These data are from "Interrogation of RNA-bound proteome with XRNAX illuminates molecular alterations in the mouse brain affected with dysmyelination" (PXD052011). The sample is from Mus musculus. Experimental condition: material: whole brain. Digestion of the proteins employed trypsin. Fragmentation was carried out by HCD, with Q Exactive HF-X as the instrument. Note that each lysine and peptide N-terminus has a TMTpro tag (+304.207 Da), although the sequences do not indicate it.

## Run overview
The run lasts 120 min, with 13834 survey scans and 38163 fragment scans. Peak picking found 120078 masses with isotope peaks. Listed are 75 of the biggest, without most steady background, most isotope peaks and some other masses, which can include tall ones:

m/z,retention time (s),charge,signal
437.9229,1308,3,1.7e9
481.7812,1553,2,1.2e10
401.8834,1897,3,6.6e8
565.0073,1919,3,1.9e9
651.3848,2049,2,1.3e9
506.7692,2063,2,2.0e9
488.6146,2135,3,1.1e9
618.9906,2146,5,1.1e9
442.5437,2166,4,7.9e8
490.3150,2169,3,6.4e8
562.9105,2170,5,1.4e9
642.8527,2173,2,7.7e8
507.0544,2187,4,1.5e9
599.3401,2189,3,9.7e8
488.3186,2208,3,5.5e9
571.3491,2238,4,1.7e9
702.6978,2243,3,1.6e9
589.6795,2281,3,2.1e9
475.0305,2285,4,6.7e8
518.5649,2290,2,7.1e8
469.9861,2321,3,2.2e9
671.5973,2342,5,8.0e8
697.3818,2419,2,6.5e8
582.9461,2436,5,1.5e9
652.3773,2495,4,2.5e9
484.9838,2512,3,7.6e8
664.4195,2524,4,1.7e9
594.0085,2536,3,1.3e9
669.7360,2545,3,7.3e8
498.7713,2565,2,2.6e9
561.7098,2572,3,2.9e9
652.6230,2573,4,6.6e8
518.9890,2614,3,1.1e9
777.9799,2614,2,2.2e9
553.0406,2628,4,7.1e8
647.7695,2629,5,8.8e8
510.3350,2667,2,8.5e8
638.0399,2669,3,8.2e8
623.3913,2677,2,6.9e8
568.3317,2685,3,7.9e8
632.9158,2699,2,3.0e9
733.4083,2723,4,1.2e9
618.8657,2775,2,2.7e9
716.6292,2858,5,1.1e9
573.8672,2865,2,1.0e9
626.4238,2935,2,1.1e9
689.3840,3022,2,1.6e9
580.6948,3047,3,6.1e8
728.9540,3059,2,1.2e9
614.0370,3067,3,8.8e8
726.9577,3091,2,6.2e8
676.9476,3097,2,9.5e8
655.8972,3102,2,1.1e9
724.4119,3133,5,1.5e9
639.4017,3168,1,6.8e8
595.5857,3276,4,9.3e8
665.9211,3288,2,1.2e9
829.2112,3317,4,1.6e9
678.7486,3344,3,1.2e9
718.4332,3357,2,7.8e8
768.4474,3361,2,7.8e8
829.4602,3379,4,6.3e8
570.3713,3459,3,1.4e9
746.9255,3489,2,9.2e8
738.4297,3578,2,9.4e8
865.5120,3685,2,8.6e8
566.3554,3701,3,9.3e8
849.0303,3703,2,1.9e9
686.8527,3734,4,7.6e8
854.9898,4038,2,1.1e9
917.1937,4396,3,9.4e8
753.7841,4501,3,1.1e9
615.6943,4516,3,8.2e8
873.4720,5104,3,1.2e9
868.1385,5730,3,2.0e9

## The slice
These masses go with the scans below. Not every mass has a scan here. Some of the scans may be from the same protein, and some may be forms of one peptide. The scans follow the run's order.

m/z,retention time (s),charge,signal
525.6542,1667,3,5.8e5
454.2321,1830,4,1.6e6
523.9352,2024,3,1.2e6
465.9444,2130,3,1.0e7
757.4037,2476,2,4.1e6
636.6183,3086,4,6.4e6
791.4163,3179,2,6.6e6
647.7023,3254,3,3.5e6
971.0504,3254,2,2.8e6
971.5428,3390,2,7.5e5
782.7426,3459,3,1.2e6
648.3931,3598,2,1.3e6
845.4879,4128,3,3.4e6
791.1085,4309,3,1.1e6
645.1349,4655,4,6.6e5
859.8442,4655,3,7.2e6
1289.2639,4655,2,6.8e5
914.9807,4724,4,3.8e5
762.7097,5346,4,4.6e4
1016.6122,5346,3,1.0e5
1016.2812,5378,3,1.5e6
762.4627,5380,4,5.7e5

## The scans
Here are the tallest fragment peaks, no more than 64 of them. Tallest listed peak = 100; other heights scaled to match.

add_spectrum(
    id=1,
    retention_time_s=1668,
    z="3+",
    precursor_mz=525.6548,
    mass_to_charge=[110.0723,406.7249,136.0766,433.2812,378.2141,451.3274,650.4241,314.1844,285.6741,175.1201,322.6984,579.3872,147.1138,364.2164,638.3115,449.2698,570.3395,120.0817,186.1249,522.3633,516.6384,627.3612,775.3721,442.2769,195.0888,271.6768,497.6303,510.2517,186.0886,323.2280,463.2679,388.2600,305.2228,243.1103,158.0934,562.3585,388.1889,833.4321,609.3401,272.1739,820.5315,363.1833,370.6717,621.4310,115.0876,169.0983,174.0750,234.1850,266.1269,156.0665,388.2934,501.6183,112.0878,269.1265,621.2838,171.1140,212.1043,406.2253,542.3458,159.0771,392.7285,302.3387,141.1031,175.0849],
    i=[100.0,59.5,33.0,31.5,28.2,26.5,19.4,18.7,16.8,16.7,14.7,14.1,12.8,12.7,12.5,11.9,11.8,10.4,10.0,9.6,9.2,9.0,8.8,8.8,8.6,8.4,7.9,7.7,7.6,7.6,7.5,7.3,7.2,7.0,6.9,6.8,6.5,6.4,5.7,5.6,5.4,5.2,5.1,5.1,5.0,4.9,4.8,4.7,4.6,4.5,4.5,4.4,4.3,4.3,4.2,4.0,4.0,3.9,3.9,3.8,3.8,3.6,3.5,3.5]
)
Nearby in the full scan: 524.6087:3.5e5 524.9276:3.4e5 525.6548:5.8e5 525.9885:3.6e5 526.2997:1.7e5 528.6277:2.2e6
Match: QHGQGLAQK
Est. probability: 99%
Other contenders: none in contention
Assignments:
immonium H 110.07
internal GQ-CO 158.09
internal GL 171.11
internal GQ 186.09
internal HG 195.09
internal GQG 243.11
b2++ 285.67
b3++ 314.18
b4++ 378.21
b5++ 406.72
b1 433.28
y1 451.33
b6++ 463.27
a2 542.35
y2-NH3 562.36
b2 570.34
y2 579.39
b3 627.36
y3 650.42
y5 820.53

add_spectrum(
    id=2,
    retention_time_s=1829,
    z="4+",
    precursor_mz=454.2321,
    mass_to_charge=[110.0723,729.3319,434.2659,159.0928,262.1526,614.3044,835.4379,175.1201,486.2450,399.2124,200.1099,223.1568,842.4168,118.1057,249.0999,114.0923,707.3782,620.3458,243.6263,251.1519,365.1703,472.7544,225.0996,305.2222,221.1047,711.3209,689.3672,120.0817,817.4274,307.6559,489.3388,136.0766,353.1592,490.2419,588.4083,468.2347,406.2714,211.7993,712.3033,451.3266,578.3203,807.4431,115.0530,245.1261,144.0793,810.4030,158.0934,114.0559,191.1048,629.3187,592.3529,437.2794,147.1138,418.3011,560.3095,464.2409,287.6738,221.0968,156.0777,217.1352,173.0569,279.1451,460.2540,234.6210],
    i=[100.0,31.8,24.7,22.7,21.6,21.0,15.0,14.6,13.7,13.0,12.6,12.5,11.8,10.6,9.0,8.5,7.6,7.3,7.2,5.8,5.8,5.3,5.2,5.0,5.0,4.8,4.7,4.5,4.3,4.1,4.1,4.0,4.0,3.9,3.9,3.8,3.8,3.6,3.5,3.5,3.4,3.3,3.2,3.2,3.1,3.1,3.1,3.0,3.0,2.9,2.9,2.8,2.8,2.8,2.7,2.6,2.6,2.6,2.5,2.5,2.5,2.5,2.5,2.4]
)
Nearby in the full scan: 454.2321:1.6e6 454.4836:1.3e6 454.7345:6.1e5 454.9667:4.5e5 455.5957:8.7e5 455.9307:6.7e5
Match: EWSQHIN[Deamidated]GASHSR
Est. probability: 99%
Other contenders: none in contention
Assignments:
immonium H 110.07
y1-NH3 158.09
immonium W 159.09
internal N[Deamidated]G 173.06
y1 175.12
y3-H2O++ 191.10
y3++ 200.11
internal HI-CO 223.16
internal SH 225.10
y4-H2O++ 234.62
y4++ 243.63
y2-NH3 245.13
internal HI 251.15
y2 262.15
y5++ 279.15
y6++ 307.66
internal SQH 353.16
y7++ 365.17
y3 399.21
y4-H2O 468.23
y4 486.25
y9++ 490.24
y6 614.30
b2 620.35
b8++ 629.32
b3-H2O 689.37
b3 707.38
y7-H2O 711.32
y7-NH3 712.30
y7 729.33
a4 807.44
b4-H2O 817.43
b4 835.44
y8 842.42

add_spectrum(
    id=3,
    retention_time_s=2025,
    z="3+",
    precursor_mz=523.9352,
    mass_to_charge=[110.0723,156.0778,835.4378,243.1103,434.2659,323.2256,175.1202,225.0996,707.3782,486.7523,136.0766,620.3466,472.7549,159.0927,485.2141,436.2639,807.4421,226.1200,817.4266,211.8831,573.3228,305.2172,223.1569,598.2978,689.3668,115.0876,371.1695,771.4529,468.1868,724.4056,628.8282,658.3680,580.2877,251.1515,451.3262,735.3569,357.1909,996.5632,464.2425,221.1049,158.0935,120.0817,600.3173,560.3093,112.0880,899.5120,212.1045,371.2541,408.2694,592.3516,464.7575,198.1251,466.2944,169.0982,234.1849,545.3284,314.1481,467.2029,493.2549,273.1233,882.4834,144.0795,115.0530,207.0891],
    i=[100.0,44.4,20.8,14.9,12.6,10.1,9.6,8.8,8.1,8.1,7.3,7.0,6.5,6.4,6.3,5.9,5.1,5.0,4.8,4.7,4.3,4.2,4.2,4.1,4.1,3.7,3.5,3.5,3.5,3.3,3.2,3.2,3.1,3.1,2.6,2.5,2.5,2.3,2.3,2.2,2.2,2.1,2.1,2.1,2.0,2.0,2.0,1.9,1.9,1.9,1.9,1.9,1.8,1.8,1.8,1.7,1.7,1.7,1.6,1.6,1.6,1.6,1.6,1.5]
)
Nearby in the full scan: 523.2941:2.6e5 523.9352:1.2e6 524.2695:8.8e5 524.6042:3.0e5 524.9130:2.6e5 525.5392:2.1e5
Compared with scan 2, the neutral mass is about 244.12 Da lighter. The peaks in common include that scan's b2, b3 and b4. Shifted by that mass: scan 2's y7 to 485.21 (y5 here), y8 to 598.30 (y6 here).
Match: EWSQHINGASH
Est. probability: 99%
Other contenders: none in contention
Assignments:
immonium H 110.07
y1 156.08
immonium W 159.09
internal HI-CO 223.16
y2-H2O 225.10
y2 243.11
internal HI 251.15
whole tag 305.22
y3 314.15
y4 371.17
b1 434.27
y5-H2O 467.20
y5-NH3 468.19
y5 485.21
b5++ 486.75
internal QHIN 493.25
y6-H2O 580.29
a2 592.35
y6 598.30
b7++ 600.32
b2 620.35
b8++ 628.83
b3-H2O 689.37
b3 707.38
y7 735.36
a4 807.44
b4-H2O 817.43
b4 835.44

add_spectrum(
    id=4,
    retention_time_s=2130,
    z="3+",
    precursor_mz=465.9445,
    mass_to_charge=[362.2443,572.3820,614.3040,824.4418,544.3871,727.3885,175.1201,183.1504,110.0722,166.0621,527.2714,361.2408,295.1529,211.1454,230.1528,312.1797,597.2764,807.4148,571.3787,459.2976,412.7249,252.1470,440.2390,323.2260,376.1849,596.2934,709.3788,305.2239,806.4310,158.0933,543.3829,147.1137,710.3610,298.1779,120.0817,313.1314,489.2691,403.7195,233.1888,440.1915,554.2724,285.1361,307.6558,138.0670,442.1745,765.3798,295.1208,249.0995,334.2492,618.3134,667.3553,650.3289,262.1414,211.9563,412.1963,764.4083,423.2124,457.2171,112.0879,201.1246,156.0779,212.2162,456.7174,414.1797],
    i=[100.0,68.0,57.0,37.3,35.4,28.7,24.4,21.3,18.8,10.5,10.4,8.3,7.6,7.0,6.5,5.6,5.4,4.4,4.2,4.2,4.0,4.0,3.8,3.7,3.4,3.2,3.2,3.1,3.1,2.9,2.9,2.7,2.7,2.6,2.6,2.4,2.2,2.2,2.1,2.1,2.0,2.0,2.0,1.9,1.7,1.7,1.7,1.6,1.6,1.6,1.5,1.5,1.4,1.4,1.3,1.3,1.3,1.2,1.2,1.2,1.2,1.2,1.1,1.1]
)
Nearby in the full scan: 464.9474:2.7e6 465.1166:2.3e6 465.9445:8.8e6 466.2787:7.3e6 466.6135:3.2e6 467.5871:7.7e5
Match: GPLPLSSQHR
Est. probability: 99%
Other contenders: none in contention
Assignments:
immonium H 110.07
immonium R-NH3 112.09
y1-NH3 158.09
y1 175.12
internal PL-CO 183.15
internal LS 201.12
internal PL 211.15
y2-NH3 295.15
internal PLS 298.18
y5++ 307.66
y2 312.18
y7-H2O++ 403.72
y7++ 412.72
y3-NH3 423.21
internal SSQH 440.19
y3 440.24
y4 527.27
b3 572.38
y5-H2O 596.29
y5-NH3 597.28
y5 614.30
internal PLSSQH 650.33
y6-H2O 709.38
y6-NH3 710.36
y6 727.39
y7-H2O 806.43
y7-NH3 807.41
y7 824.44

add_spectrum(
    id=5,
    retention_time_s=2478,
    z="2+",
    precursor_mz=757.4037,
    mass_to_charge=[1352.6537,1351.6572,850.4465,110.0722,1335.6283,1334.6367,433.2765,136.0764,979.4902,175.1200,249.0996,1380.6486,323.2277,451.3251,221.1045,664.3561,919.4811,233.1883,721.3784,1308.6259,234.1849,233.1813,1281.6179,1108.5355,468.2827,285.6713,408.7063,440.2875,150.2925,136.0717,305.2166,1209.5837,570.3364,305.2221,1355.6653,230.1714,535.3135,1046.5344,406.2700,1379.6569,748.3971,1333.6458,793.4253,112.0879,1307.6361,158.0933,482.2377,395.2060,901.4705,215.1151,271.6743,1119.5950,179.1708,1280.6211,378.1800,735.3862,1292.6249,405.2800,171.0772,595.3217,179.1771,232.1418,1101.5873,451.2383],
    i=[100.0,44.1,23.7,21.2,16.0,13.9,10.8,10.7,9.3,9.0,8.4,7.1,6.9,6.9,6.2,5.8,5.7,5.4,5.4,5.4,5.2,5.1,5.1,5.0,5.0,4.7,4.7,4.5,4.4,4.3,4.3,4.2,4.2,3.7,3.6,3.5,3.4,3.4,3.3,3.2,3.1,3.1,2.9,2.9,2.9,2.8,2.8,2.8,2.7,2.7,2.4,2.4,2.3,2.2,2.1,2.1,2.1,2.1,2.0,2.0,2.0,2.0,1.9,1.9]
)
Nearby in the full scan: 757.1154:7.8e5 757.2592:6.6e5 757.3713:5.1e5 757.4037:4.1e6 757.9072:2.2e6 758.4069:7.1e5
Match: TEEGPTLSYGR
Est. probability: 99%
Other contenders: none in contention
Assignments:
immonium R-NH3 112.09
immonium Y 136.08
y1-NH3 158.09
y1 175.12
y2-NH3 215.12
y2 232.14
whole tag 305.22
y3-NH3 378.18
y3 395.21
b1 406.27
y4 482.24
b2 535.31
y5 595.32
b3 664.36
b4 721.38
precursor-H2O++ 748.40
y7 793.43
y8 850.45
b6-H2O 901.47
b6 919.48
y9 979.49
b8-H2O 1101.59
y10 1108.54
b8 1119.60

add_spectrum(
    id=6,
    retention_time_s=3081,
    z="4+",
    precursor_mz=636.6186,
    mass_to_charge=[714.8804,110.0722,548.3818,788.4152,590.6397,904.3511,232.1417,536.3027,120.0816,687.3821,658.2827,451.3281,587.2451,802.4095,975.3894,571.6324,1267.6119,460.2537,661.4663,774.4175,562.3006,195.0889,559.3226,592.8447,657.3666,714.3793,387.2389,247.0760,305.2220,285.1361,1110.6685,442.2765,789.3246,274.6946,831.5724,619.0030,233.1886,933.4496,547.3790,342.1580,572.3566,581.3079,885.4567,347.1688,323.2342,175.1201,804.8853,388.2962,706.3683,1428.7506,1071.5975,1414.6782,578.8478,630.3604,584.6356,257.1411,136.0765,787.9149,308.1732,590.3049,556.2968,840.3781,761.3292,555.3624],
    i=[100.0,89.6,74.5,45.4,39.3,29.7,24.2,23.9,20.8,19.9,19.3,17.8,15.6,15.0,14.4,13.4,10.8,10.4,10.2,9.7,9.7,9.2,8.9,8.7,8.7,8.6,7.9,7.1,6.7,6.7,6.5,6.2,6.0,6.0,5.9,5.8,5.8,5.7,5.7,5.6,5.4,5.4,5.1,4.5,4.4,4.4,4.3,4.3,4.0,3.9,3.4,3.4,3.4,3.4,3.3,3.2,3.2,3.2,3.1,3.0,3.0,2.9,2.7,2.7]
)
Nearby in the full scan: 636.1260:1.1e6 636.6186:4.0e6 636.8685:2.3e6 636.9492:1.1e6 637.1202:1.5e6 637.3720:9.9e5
Match: RGAPPSSNIEDFHGLLPK
Est. probability: 99%
Other contenders: none in contention
Assignments:
immonium H 110.07
immonium F 120.08
internal HG 195.09
internal FH-CO 257.14
y2++ 274.69
internal FH 285.14
internal HGL 308.17
internal FHG 342.16
y1 451.33
b8++ 536.30
y2 548.38
b13+++ 571.63
b3-NH3 572.36
b14+++ 590.64
b9++ 592.84
b10++ 657.37
y3 661.47
b11-NH3++ 706.37
b11++ 714.88
b12++ 788.42
y5 831.57
b14++ 885.46
b8 1071.60
b11 1428.75

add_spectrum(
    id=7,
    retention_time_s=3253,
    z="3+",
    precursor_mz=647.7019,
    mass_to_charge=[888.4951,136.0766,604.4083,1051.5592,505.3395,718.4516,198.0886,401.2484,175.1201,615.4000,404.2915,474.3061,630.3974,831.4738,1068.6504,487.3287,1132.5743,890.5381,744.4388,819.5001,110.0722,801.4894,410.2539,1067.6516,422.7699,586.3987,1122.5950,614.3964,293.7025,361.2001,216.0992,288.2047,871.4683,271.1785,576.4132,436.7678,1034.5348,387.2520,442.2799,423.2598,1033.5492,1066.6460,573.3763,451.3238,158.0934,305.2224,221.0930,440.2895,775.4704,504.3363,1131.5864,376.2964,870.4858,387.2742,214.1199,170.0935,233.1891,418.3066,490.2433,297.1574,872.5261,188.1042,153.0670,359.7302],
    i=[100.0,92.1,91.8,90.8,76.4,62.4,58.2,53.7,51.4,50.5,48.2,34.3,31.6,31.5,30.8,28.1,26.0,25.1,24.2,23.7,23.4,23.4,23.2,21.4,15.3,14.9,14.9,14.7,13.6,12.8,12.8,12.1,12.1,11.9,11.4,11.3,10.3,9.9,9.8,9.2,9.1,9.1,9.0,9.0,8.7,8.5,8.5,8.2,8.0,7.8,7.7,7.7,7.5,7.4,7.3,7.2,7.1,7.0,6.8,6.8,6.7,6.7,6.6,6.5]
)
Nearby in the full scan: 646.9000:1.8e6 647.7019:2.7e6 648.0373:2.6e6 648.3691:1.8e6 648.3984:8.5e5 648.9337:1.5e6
Match: VTVNTAYGSNGVSVLR
Est. probability: 99%
Other contenders: none in contention
Assignments:
immonium Y 136.08
y1-NH3 158.09
y1 175.12
internal NT-CO 188.10
internal NT-H2O 198.09
internal VN 214.12
internal NT 216.10
internal YG 221.09
y2-NH3 271.18
y2 288.20
y3 387.27
y4 474.31
y5 573.38
a3 576.41
b3 604.41
y6 630.40
b4 718.45
y7 744.44
b5-H2O 801.49
b5 819.50
y8 831.47
y9-H2O 870.49
y9-NH3 871.47
b6-H2O 872.53
y9 888.50
b6 890.54
y10-H2O 1033.55
y10-NH3 1034.53
y10 1051.56
y11 1122.60

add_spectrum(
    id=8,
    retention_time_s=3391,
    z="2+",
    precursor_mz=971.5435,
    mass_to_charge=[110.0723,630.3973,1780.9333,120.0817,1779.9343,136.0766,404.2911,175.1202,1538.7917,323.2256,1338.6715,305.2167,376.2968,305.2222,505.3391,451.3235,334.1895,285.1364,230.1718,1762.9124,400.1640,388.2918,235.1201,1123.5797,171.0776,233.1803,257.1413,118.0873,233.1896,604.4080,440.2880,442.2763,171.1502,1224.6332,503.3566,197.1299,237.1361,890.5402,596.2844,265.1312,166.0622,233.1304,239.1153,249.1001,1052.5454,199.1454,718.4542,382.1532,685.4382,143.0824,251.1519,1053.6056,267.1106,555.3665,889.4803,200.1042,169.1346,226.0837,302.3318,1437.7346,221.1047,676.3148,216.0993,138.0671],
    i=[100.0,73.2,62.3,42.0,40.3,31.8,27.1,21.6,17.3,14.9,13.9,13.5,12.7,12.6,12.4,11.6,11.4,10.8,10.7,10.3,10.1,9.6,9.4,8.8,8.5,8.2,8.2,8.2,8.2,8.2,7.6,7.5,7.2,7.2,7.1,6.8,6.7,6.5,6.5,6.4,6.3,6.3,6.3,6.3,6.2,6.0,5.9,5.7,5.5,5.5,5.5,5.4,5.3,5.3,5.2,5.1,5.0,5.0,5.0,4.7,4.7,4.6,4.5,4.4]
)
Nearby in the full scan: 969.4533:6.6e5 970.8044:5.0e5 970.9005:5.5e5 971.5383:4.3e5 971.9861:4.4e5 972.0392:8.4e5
Compared with scan 7, the neutral mass is about 0.99 Da heavier. Shared peaks include that scan's b3, b4, b6, y1 and y6. Moved by the same mass: scan 7's y9 to 889.48, y10 to 1052.55, y11 to 1123.58.
Match: VTVNTAYGSN[Deamidated]GVSVLR
Est. probability: 98%
Other contenders: none in contention
Assignments:
immonium Y 136.08
y1 175.12
whole tag 305.22
a1 376.30
b1 404.29
b2 505.34
y5-H2O 555.37
b3 604.41
y6 630.40
b4 718.45
y9 889.48
b6 890.54
y10 1052.55
b7 1053.61
y11 1123.58
y12 1224.63
y13 1338.67
y14 1437.73
y15 1538.79

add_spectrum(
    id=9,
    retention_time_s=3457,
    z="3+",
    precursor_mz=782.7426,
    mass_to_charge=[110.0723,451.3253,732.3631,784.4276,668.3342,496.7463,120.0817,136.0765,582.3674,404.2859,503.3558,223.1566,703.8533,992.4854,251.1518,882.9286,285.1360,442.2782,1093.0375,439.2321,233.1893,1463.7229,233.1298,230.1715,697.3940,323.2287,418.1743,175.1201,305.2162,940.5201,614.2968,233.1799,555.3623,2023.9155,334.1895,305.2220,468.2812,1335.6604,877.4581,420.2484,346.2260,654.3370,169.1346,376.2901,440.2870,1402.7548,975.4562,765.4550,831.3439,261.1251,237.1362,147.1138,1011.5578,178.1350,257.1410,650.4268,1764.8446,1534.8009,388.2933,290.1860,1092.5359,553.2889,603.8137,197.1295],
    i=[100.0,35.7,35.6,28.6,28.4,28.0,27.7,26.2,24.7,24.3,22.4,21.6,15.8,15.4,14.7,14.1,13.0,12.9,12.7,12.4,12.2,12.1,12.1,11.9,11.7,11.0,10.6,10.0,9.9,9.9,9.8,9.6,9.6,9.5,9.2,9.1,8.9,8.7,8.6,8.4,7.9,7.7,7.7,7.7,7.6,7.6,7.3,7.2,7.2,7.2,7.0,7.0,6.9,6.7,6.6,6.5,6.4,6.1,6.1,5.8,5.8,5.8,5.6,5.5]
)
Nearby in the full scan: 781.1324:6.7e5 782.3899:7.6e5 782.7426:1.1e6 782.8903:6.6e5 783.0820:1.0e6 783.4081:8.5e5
Match: DRWDDLTEAGVSDMK
Est. probability: 99%
Other contenders: none in contention
Assignments:
whole tag 305.22
b1 420.25
b4++ 439.23
y1 451.33
b5++ 496.75
b6++ 553.29
y2 582.37
b7++ 603.81
b8++ 668.33
y3 697.39
b9++ 703.85
b10++ 732.36
y4 784.43
b4 877.46
b13++ 882.93
y6 940.52
b5-NH3 975.46
b5 992.49
y7 1011.56
b8 1335.66
b10 1463.72
b13 1764.84

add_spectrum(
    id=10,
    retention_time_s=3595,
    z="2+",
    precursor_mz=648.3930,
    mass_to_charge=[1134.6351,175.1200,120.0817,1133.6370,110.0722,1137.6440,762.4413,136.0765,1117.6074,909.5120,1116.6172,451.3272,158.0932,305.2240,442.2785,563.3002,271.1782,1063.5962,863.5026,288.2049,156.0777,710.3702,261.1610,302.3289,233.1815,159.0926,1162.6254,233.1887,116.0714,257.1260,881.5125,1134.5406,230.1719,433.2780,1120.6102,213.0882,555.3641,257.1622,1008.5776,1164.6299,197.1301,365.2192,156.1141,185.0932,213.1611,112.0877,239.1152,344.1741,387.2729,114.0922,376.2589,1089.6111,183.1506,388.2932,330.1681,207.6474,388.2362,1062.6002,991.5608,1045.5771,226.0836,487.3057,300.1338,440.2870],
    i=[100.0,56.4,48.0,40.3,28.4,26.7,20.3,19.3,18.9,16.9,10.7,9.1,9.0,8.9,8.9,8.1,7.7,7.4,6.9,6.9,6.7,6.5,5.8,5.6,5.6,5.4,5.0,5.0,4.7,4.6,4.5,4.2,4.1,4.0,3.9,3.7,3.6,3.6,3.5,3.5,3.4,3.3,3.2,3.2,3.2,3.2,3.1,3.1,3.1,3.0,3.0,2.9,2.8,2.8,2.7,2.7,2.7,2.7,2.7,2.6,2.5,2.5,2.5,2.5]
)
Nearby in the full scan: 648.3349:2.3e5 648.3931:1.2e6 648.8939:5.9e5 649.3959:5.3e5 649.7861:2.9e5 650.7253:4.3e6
Match: QTDLFVLR
Est. probability: 90%
Other contenders: none in contention
Assignments:
immonium R-NH3 112.09
immonium F 120.08
y1-NH3 158.09
y1 175.12
y2-NH3 271.18
y2 288.20
internal TDL 330.17
y3 387.27
b1 433.28
b4 762.44
y7 863.50
a5 881.51
b5 909.51
b6-NH3 991.56
b6 1008.58

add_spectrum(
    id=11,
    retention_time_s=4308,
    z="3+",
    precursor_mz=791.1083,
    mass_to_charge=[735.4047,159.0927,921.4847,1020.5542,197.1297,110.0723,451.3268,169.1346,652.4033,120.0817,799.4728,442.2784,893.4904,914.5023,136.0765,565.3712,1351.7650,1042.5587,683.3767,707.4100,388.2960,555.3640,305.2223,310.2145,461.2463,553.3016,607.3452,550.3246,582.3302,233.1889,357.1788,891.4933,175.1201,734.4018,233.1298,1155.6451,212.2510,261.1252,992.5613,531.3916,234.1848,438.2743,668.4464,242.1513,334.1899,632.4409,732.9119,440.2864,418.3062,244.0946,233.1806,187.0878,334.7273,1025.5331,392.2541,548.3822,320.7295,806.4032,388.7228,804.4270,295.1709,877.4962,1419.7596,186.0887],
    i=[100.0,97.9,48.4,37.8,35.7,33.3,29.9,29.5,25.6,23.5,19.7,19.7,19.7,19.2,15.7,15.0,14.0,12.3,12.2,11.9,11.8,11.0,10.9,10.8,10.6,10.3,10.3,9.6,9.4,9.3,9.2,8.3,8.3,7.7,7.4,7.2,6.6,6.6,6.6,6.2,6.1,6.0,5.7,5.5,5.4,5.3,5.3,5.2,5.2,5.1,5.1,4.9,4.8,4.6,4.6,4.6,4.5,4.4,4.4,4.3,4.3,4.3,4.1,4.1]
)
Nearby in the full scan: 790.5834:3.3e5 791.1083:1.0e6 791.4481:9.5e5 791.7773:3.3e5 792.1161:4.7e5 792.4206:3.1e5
Match: SGTGQWVPVLQDFSNK
Est. probability: 99%
Other contenders: none in contention
Assignments:
immonium F 120.08
immonium W 159.09
internal VP-CO 169.13
internal GQ 186.09
internal VP 197.13
internal LQ 242.15
internal QD 244.09
internal PVL 310.21
internal LQD 357.18
b1 392.25
internal PVLQ 438.27
y1 451.33
b3 550.32
internal PVLQD 553.30
y2 565.37
b4 607.35
y3 652.40
a5 707.41
b5 735.40
y4 799.47
a6 893.49
y5 914.50
b6 921.48
a7 992.56
b7 1020.55
y6-NH3 1025.53
y6 1042.56
y7 1155.65
y9 1351.77

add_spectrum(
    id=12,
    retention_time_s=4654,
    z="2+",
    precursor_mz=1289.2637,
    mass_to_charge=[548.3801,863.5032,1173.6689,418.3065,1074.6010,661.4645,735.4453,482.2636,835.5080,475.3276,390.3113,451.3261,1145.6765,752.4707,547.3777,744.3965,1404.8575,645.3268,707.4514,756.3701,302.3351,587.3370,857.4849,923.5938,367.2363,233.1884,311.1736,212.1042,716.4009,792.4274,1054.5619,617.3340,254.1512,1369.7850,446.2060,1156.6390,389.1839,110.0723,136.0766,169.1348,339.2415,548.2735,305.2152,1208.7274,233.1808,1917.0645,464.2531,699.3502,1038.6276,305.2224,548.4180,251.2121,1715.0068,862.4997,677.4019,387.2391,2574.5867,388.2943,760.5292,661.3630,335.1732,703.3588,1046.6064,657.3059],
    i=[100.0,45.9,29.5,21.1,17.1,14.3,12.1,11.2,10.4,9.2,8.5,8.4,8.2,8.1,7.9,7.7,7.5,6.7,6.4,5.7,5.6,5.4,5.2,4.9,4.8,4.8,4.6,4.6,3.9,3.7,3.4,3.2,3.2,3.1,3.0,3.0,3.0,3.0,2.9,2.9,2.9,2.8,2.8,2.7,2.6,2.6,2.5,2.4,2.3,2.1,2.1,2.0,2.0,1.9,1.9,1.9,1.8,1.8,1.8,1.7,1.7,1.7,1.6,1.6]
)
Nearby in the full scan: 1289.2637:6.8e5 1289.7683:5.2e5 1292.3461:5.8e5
Match: IGPYQPNVPVGIDYVIPK
Est. probability: 99%
Other contenders: none in contention
Assignments:
immonium Y 136.08
internal PN 212.10
internal PVG 254.15
whole tag 305.22
internal PNV 311.17
internal PVGI 367.24
internal PYQ 389.18
a1 390.31
b1 418.31
internal GPYQ 446.21
y1 451.33
b2 475.33
internal PVGID 482.26
y2 548.38
internal PVGIDY 645.33
y3 661.46
internal PYQPNV 699.35
a4 707.45
b4 735.45
y11++ 752.47
y4 760.53
a5 835.51
b5 863.50
y5 923.59
y6 1038.63
a7 1046.61
b7 1074.60
a8 1145.68
b8-NH3 1156.64
b8 1173.67
y8 1208.73
b10 1369.79
y10 1404.86
y13 1715.01
b15 1917.06

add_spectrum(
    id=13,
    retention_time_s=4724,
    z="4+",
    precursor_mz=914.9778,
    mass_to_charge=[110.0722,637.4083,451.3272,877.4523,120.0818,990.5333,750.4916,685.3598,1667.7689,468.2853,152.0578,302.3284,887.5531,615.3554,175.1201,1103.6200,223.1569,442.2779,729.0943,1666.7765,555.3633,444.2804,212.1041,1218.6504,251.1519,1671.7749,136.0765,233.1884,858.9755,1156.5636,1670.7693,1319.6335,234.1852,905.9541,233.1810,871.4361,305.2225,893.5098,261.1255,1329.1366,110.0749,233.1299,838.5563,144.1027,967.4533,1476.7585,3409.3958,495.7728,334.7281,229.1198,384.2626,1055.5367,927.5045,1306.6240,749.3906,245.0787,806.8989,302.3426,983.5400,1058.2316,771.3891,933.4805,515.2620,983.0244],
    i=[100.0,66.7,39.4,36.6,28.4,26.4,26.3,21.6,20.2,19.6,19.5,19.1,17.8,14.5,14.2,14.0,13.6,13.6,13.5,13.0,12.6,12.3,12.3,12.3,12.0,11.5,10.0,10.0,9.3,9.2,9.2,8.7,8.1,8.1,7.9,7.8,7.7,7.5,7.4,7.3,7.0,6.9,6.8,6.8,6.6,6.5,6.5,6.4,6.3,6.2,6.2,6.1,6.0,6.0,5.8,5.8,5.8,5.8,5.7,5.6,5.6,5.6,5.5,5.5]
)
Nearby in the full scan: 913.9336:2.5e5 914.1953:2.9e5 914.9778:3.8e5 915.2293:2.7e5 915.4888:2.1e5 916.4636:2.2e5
Match: YFFDLLDEQAQQHGISDQDTIHIWK at M+1
Est. probability: 40%
Other contenders: YFFDLLDEQ[Deamidated]AQQHGISDQDTIHIWK (confidence 35%); YFFDLLDEQAQQ[Deamidated]HGISDQDTIHIWK (confidence 10%); YFFDLLDEQAQ[Deamidated]QHGISDQDTIHIWK (confidence 10%)
Assignments (first sequence):
immonium H 110.07
immonium F 120.08
immonium Y 136.08
internal IH-CO 223.16
internal DL 229.12
internal DE 245.08
internal IH 251.15
y4++ 444.28
y1 451.33
b1 468.29
b2 615.36
y2 637.41
y3 750.49
y12++ 858.98
b4 877.45
y4 887.55
y13++ 927.50
y14-NH3++ 983.02
b5 990.53
b15++ 1055.54
b6 1103.62
b17++ 1156.56
b7 1218.65
b20-H2O++ 1319.63

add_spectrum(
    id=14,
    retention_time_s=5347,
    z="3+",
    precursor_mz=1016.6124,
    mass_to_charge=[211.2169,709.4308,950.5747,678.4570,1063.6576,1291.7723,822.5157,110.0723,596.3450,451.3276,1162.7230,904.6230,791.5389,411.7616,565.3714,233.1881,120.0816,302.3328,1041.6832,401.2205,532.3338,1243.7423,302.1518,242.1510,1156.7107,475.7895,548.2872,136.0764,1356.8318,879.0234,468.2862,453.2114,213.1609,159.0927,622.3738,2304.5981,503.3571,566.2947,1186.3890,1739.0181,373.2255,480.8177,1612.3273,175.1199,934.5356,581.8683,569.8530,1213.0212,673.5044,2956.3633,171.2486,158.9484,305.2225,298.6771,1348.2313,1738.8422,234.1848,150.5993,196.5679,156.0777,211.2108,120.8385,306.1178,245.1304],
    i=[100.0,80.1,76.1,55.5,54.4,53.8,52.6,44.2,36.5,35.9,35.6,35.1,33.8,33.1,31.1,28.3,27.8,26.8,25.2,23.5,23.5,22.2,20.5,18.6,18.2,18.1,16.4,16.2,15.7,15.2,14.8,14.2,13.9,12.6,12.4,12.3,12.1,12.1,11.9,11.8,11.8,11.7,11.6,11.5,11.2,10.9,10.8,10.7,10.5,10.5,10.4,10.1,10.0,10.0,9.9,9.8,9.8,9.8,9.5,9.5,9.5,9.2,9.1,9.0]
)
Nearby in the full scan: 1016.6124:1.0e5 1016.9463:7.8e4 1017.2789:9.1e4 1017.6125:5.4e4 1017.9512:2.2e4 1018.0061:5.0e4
Match: YQLLQLVEPFGVISN[Deamidated]HLILNK
Est. probability: 99%
Other contenders: none in contention
Assignments:
immonium H 110.07
immonium F 120.08
immonium Y 136.08
internal LV 213.16
internal QL 242.15
internal PF 245.13
internal PFG 302.15
internal PFGV 401.22
y1 451.33
internal ISN[Deamidated]H 453.21
b1 468.29
y2 565.37
b2 596.35
y8++ 622.37
y3 678.46
b3 709.43
y4 791.54
b4 822.52
y13++ 879.02
y5 904.62
y14-H2O++ 934.54
b5 950.57
y6 1041.68
b6 1063.66
y7 1156.71
b7 1162.72
y8 1243.74
b8 1291.77
y9 1356.83
y13-H2O 1739.02

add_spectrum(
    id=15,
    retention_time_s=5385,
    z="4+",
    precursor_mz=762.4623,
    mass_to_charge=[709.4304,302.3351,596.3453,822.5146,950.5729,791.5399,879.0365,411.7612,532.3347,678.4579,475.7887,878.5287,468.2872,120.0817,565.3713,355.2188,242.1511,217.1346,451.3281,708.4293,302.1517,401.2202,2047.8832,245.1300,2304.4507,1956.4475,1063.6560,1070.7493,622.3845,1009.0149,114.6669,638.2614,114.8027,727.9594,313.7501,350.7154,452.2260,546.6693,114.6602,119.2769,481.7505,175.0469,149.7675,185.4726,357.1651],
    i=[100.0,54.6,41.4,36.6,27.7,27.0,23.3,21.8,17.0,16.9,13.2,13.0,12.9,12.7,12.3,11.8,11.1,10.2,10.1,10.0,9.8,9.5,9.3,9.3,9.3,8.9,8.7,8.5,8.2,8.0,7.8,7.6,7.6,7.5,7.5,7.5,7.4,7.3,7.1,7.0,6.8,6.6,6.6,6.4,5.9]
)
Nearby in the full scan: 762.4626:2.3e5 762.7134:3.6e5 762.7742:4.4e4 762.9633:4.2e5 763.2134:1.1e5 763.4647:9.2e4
Compared with scan 14, the neutral mass is about 1.00 Da lighter. Recurring here: scan 14's b3, b4, b5, b6, y1, y2, y3 and y4. Moved by the same mass, divided by the ion's charge: scan 14's y13++ to 878.53.
Match: YQLLQLVEPFGVISNHLILNK
Est. probability: 99%
Other contenders: none in contention
Assignments:
immonium F 120.08
internal PF-CO 217.13
internal QL 242.15
internal PF 245.13
internal PFG 302.15
internal PFGV 401.22
y1 451.33
b1 468.29
y2 565.37
b2 596.35
y3 678.46
b3 709.43
y10++ 727.96
y4 791.54
b4 822.51
y13++ 878.53
y13++ isotope 879.04
b5 950.57
b6 1063.66

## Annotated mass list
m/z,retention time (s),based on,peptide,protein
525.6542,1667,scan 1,QHGQGLAQK,Plxnb1
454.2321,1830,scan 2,EWSQHIN[Deamidated]GASHSR,Matr3
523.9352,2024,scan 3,EWSQHINGASH,Matr3
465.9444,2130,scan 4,GPLPLSSQHR,Matr3
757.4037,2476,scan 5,TEEGPTLSYGR,Matr3
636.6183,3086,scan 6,RGAPPSSNIEDFHGLLPK,Matr3
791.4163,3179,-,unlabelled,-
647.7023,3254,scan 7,VTVNTAYGSNGVSVLR,Nptn
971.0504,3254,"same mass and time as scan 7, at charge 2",VTVNTAYGSNGVSVLR,Nptn
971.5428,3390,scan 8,VTVNTAYGSN[Deamidated]GVSVLR,Nptn
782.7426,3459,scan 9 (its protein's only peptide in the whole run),DRWDDLTEAGVSDMK,Podxl (rests on one peptide)
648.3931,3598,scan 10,QTDLFVLR,Itfg1
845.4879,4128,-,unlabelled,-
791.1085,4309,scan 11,SGTGQWVPVLQDFSNK,Itfg1
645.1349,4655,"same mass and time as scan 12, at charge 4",IGPYQPNVPVGIDYVIPK,Matr3
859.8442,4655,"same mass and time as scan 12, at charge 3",IGPYQPNVPVGIDYVIPK,Matr3
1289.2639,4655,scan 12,IGPYQPNVPVGIDYVIPK,Matr3
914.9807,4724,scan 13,YFFDLLDEQAQQHGISDQDTIHIWK at M+1 (uncertain),Plxnb1
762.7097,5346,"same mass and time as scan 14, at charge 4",YQLLQLVEPFGVISN[Deamidated]HLILNK,Matr3
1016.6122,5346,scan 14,YQLLQLVEPFGVISN[Deamidated]HLILNK,Matr3
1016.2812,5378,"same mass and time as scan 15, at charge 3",YQLLQLVEPFGVISNHLILNK,Matr3
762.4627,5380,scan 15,YQLLQLVEPFGVISNHLILNK,Matr3

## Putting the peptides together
- Scans 1 and 13: 2 peptides of Plexin-B1 (Plxnb1, Q8CJH3). These scans cover residues 1291-1299 and 1937-1961 of its 2119 residues.
- Scans 2, 3, 4, 5, 6, 12, 14 and 15: 7 peptides of Matrin-3 (Matr3, Q8K310). These scans cover residues 93-102, 150-160, 270-287, 305-317, 413-433 and 780-797 of its 846 residues.
- Scans 10 and 11: 2 peptides of T-cell immunomodulatory protein (Itfg1, Q99KW9). These scans cover residues 60-67 and 293-308 of its 610 residues.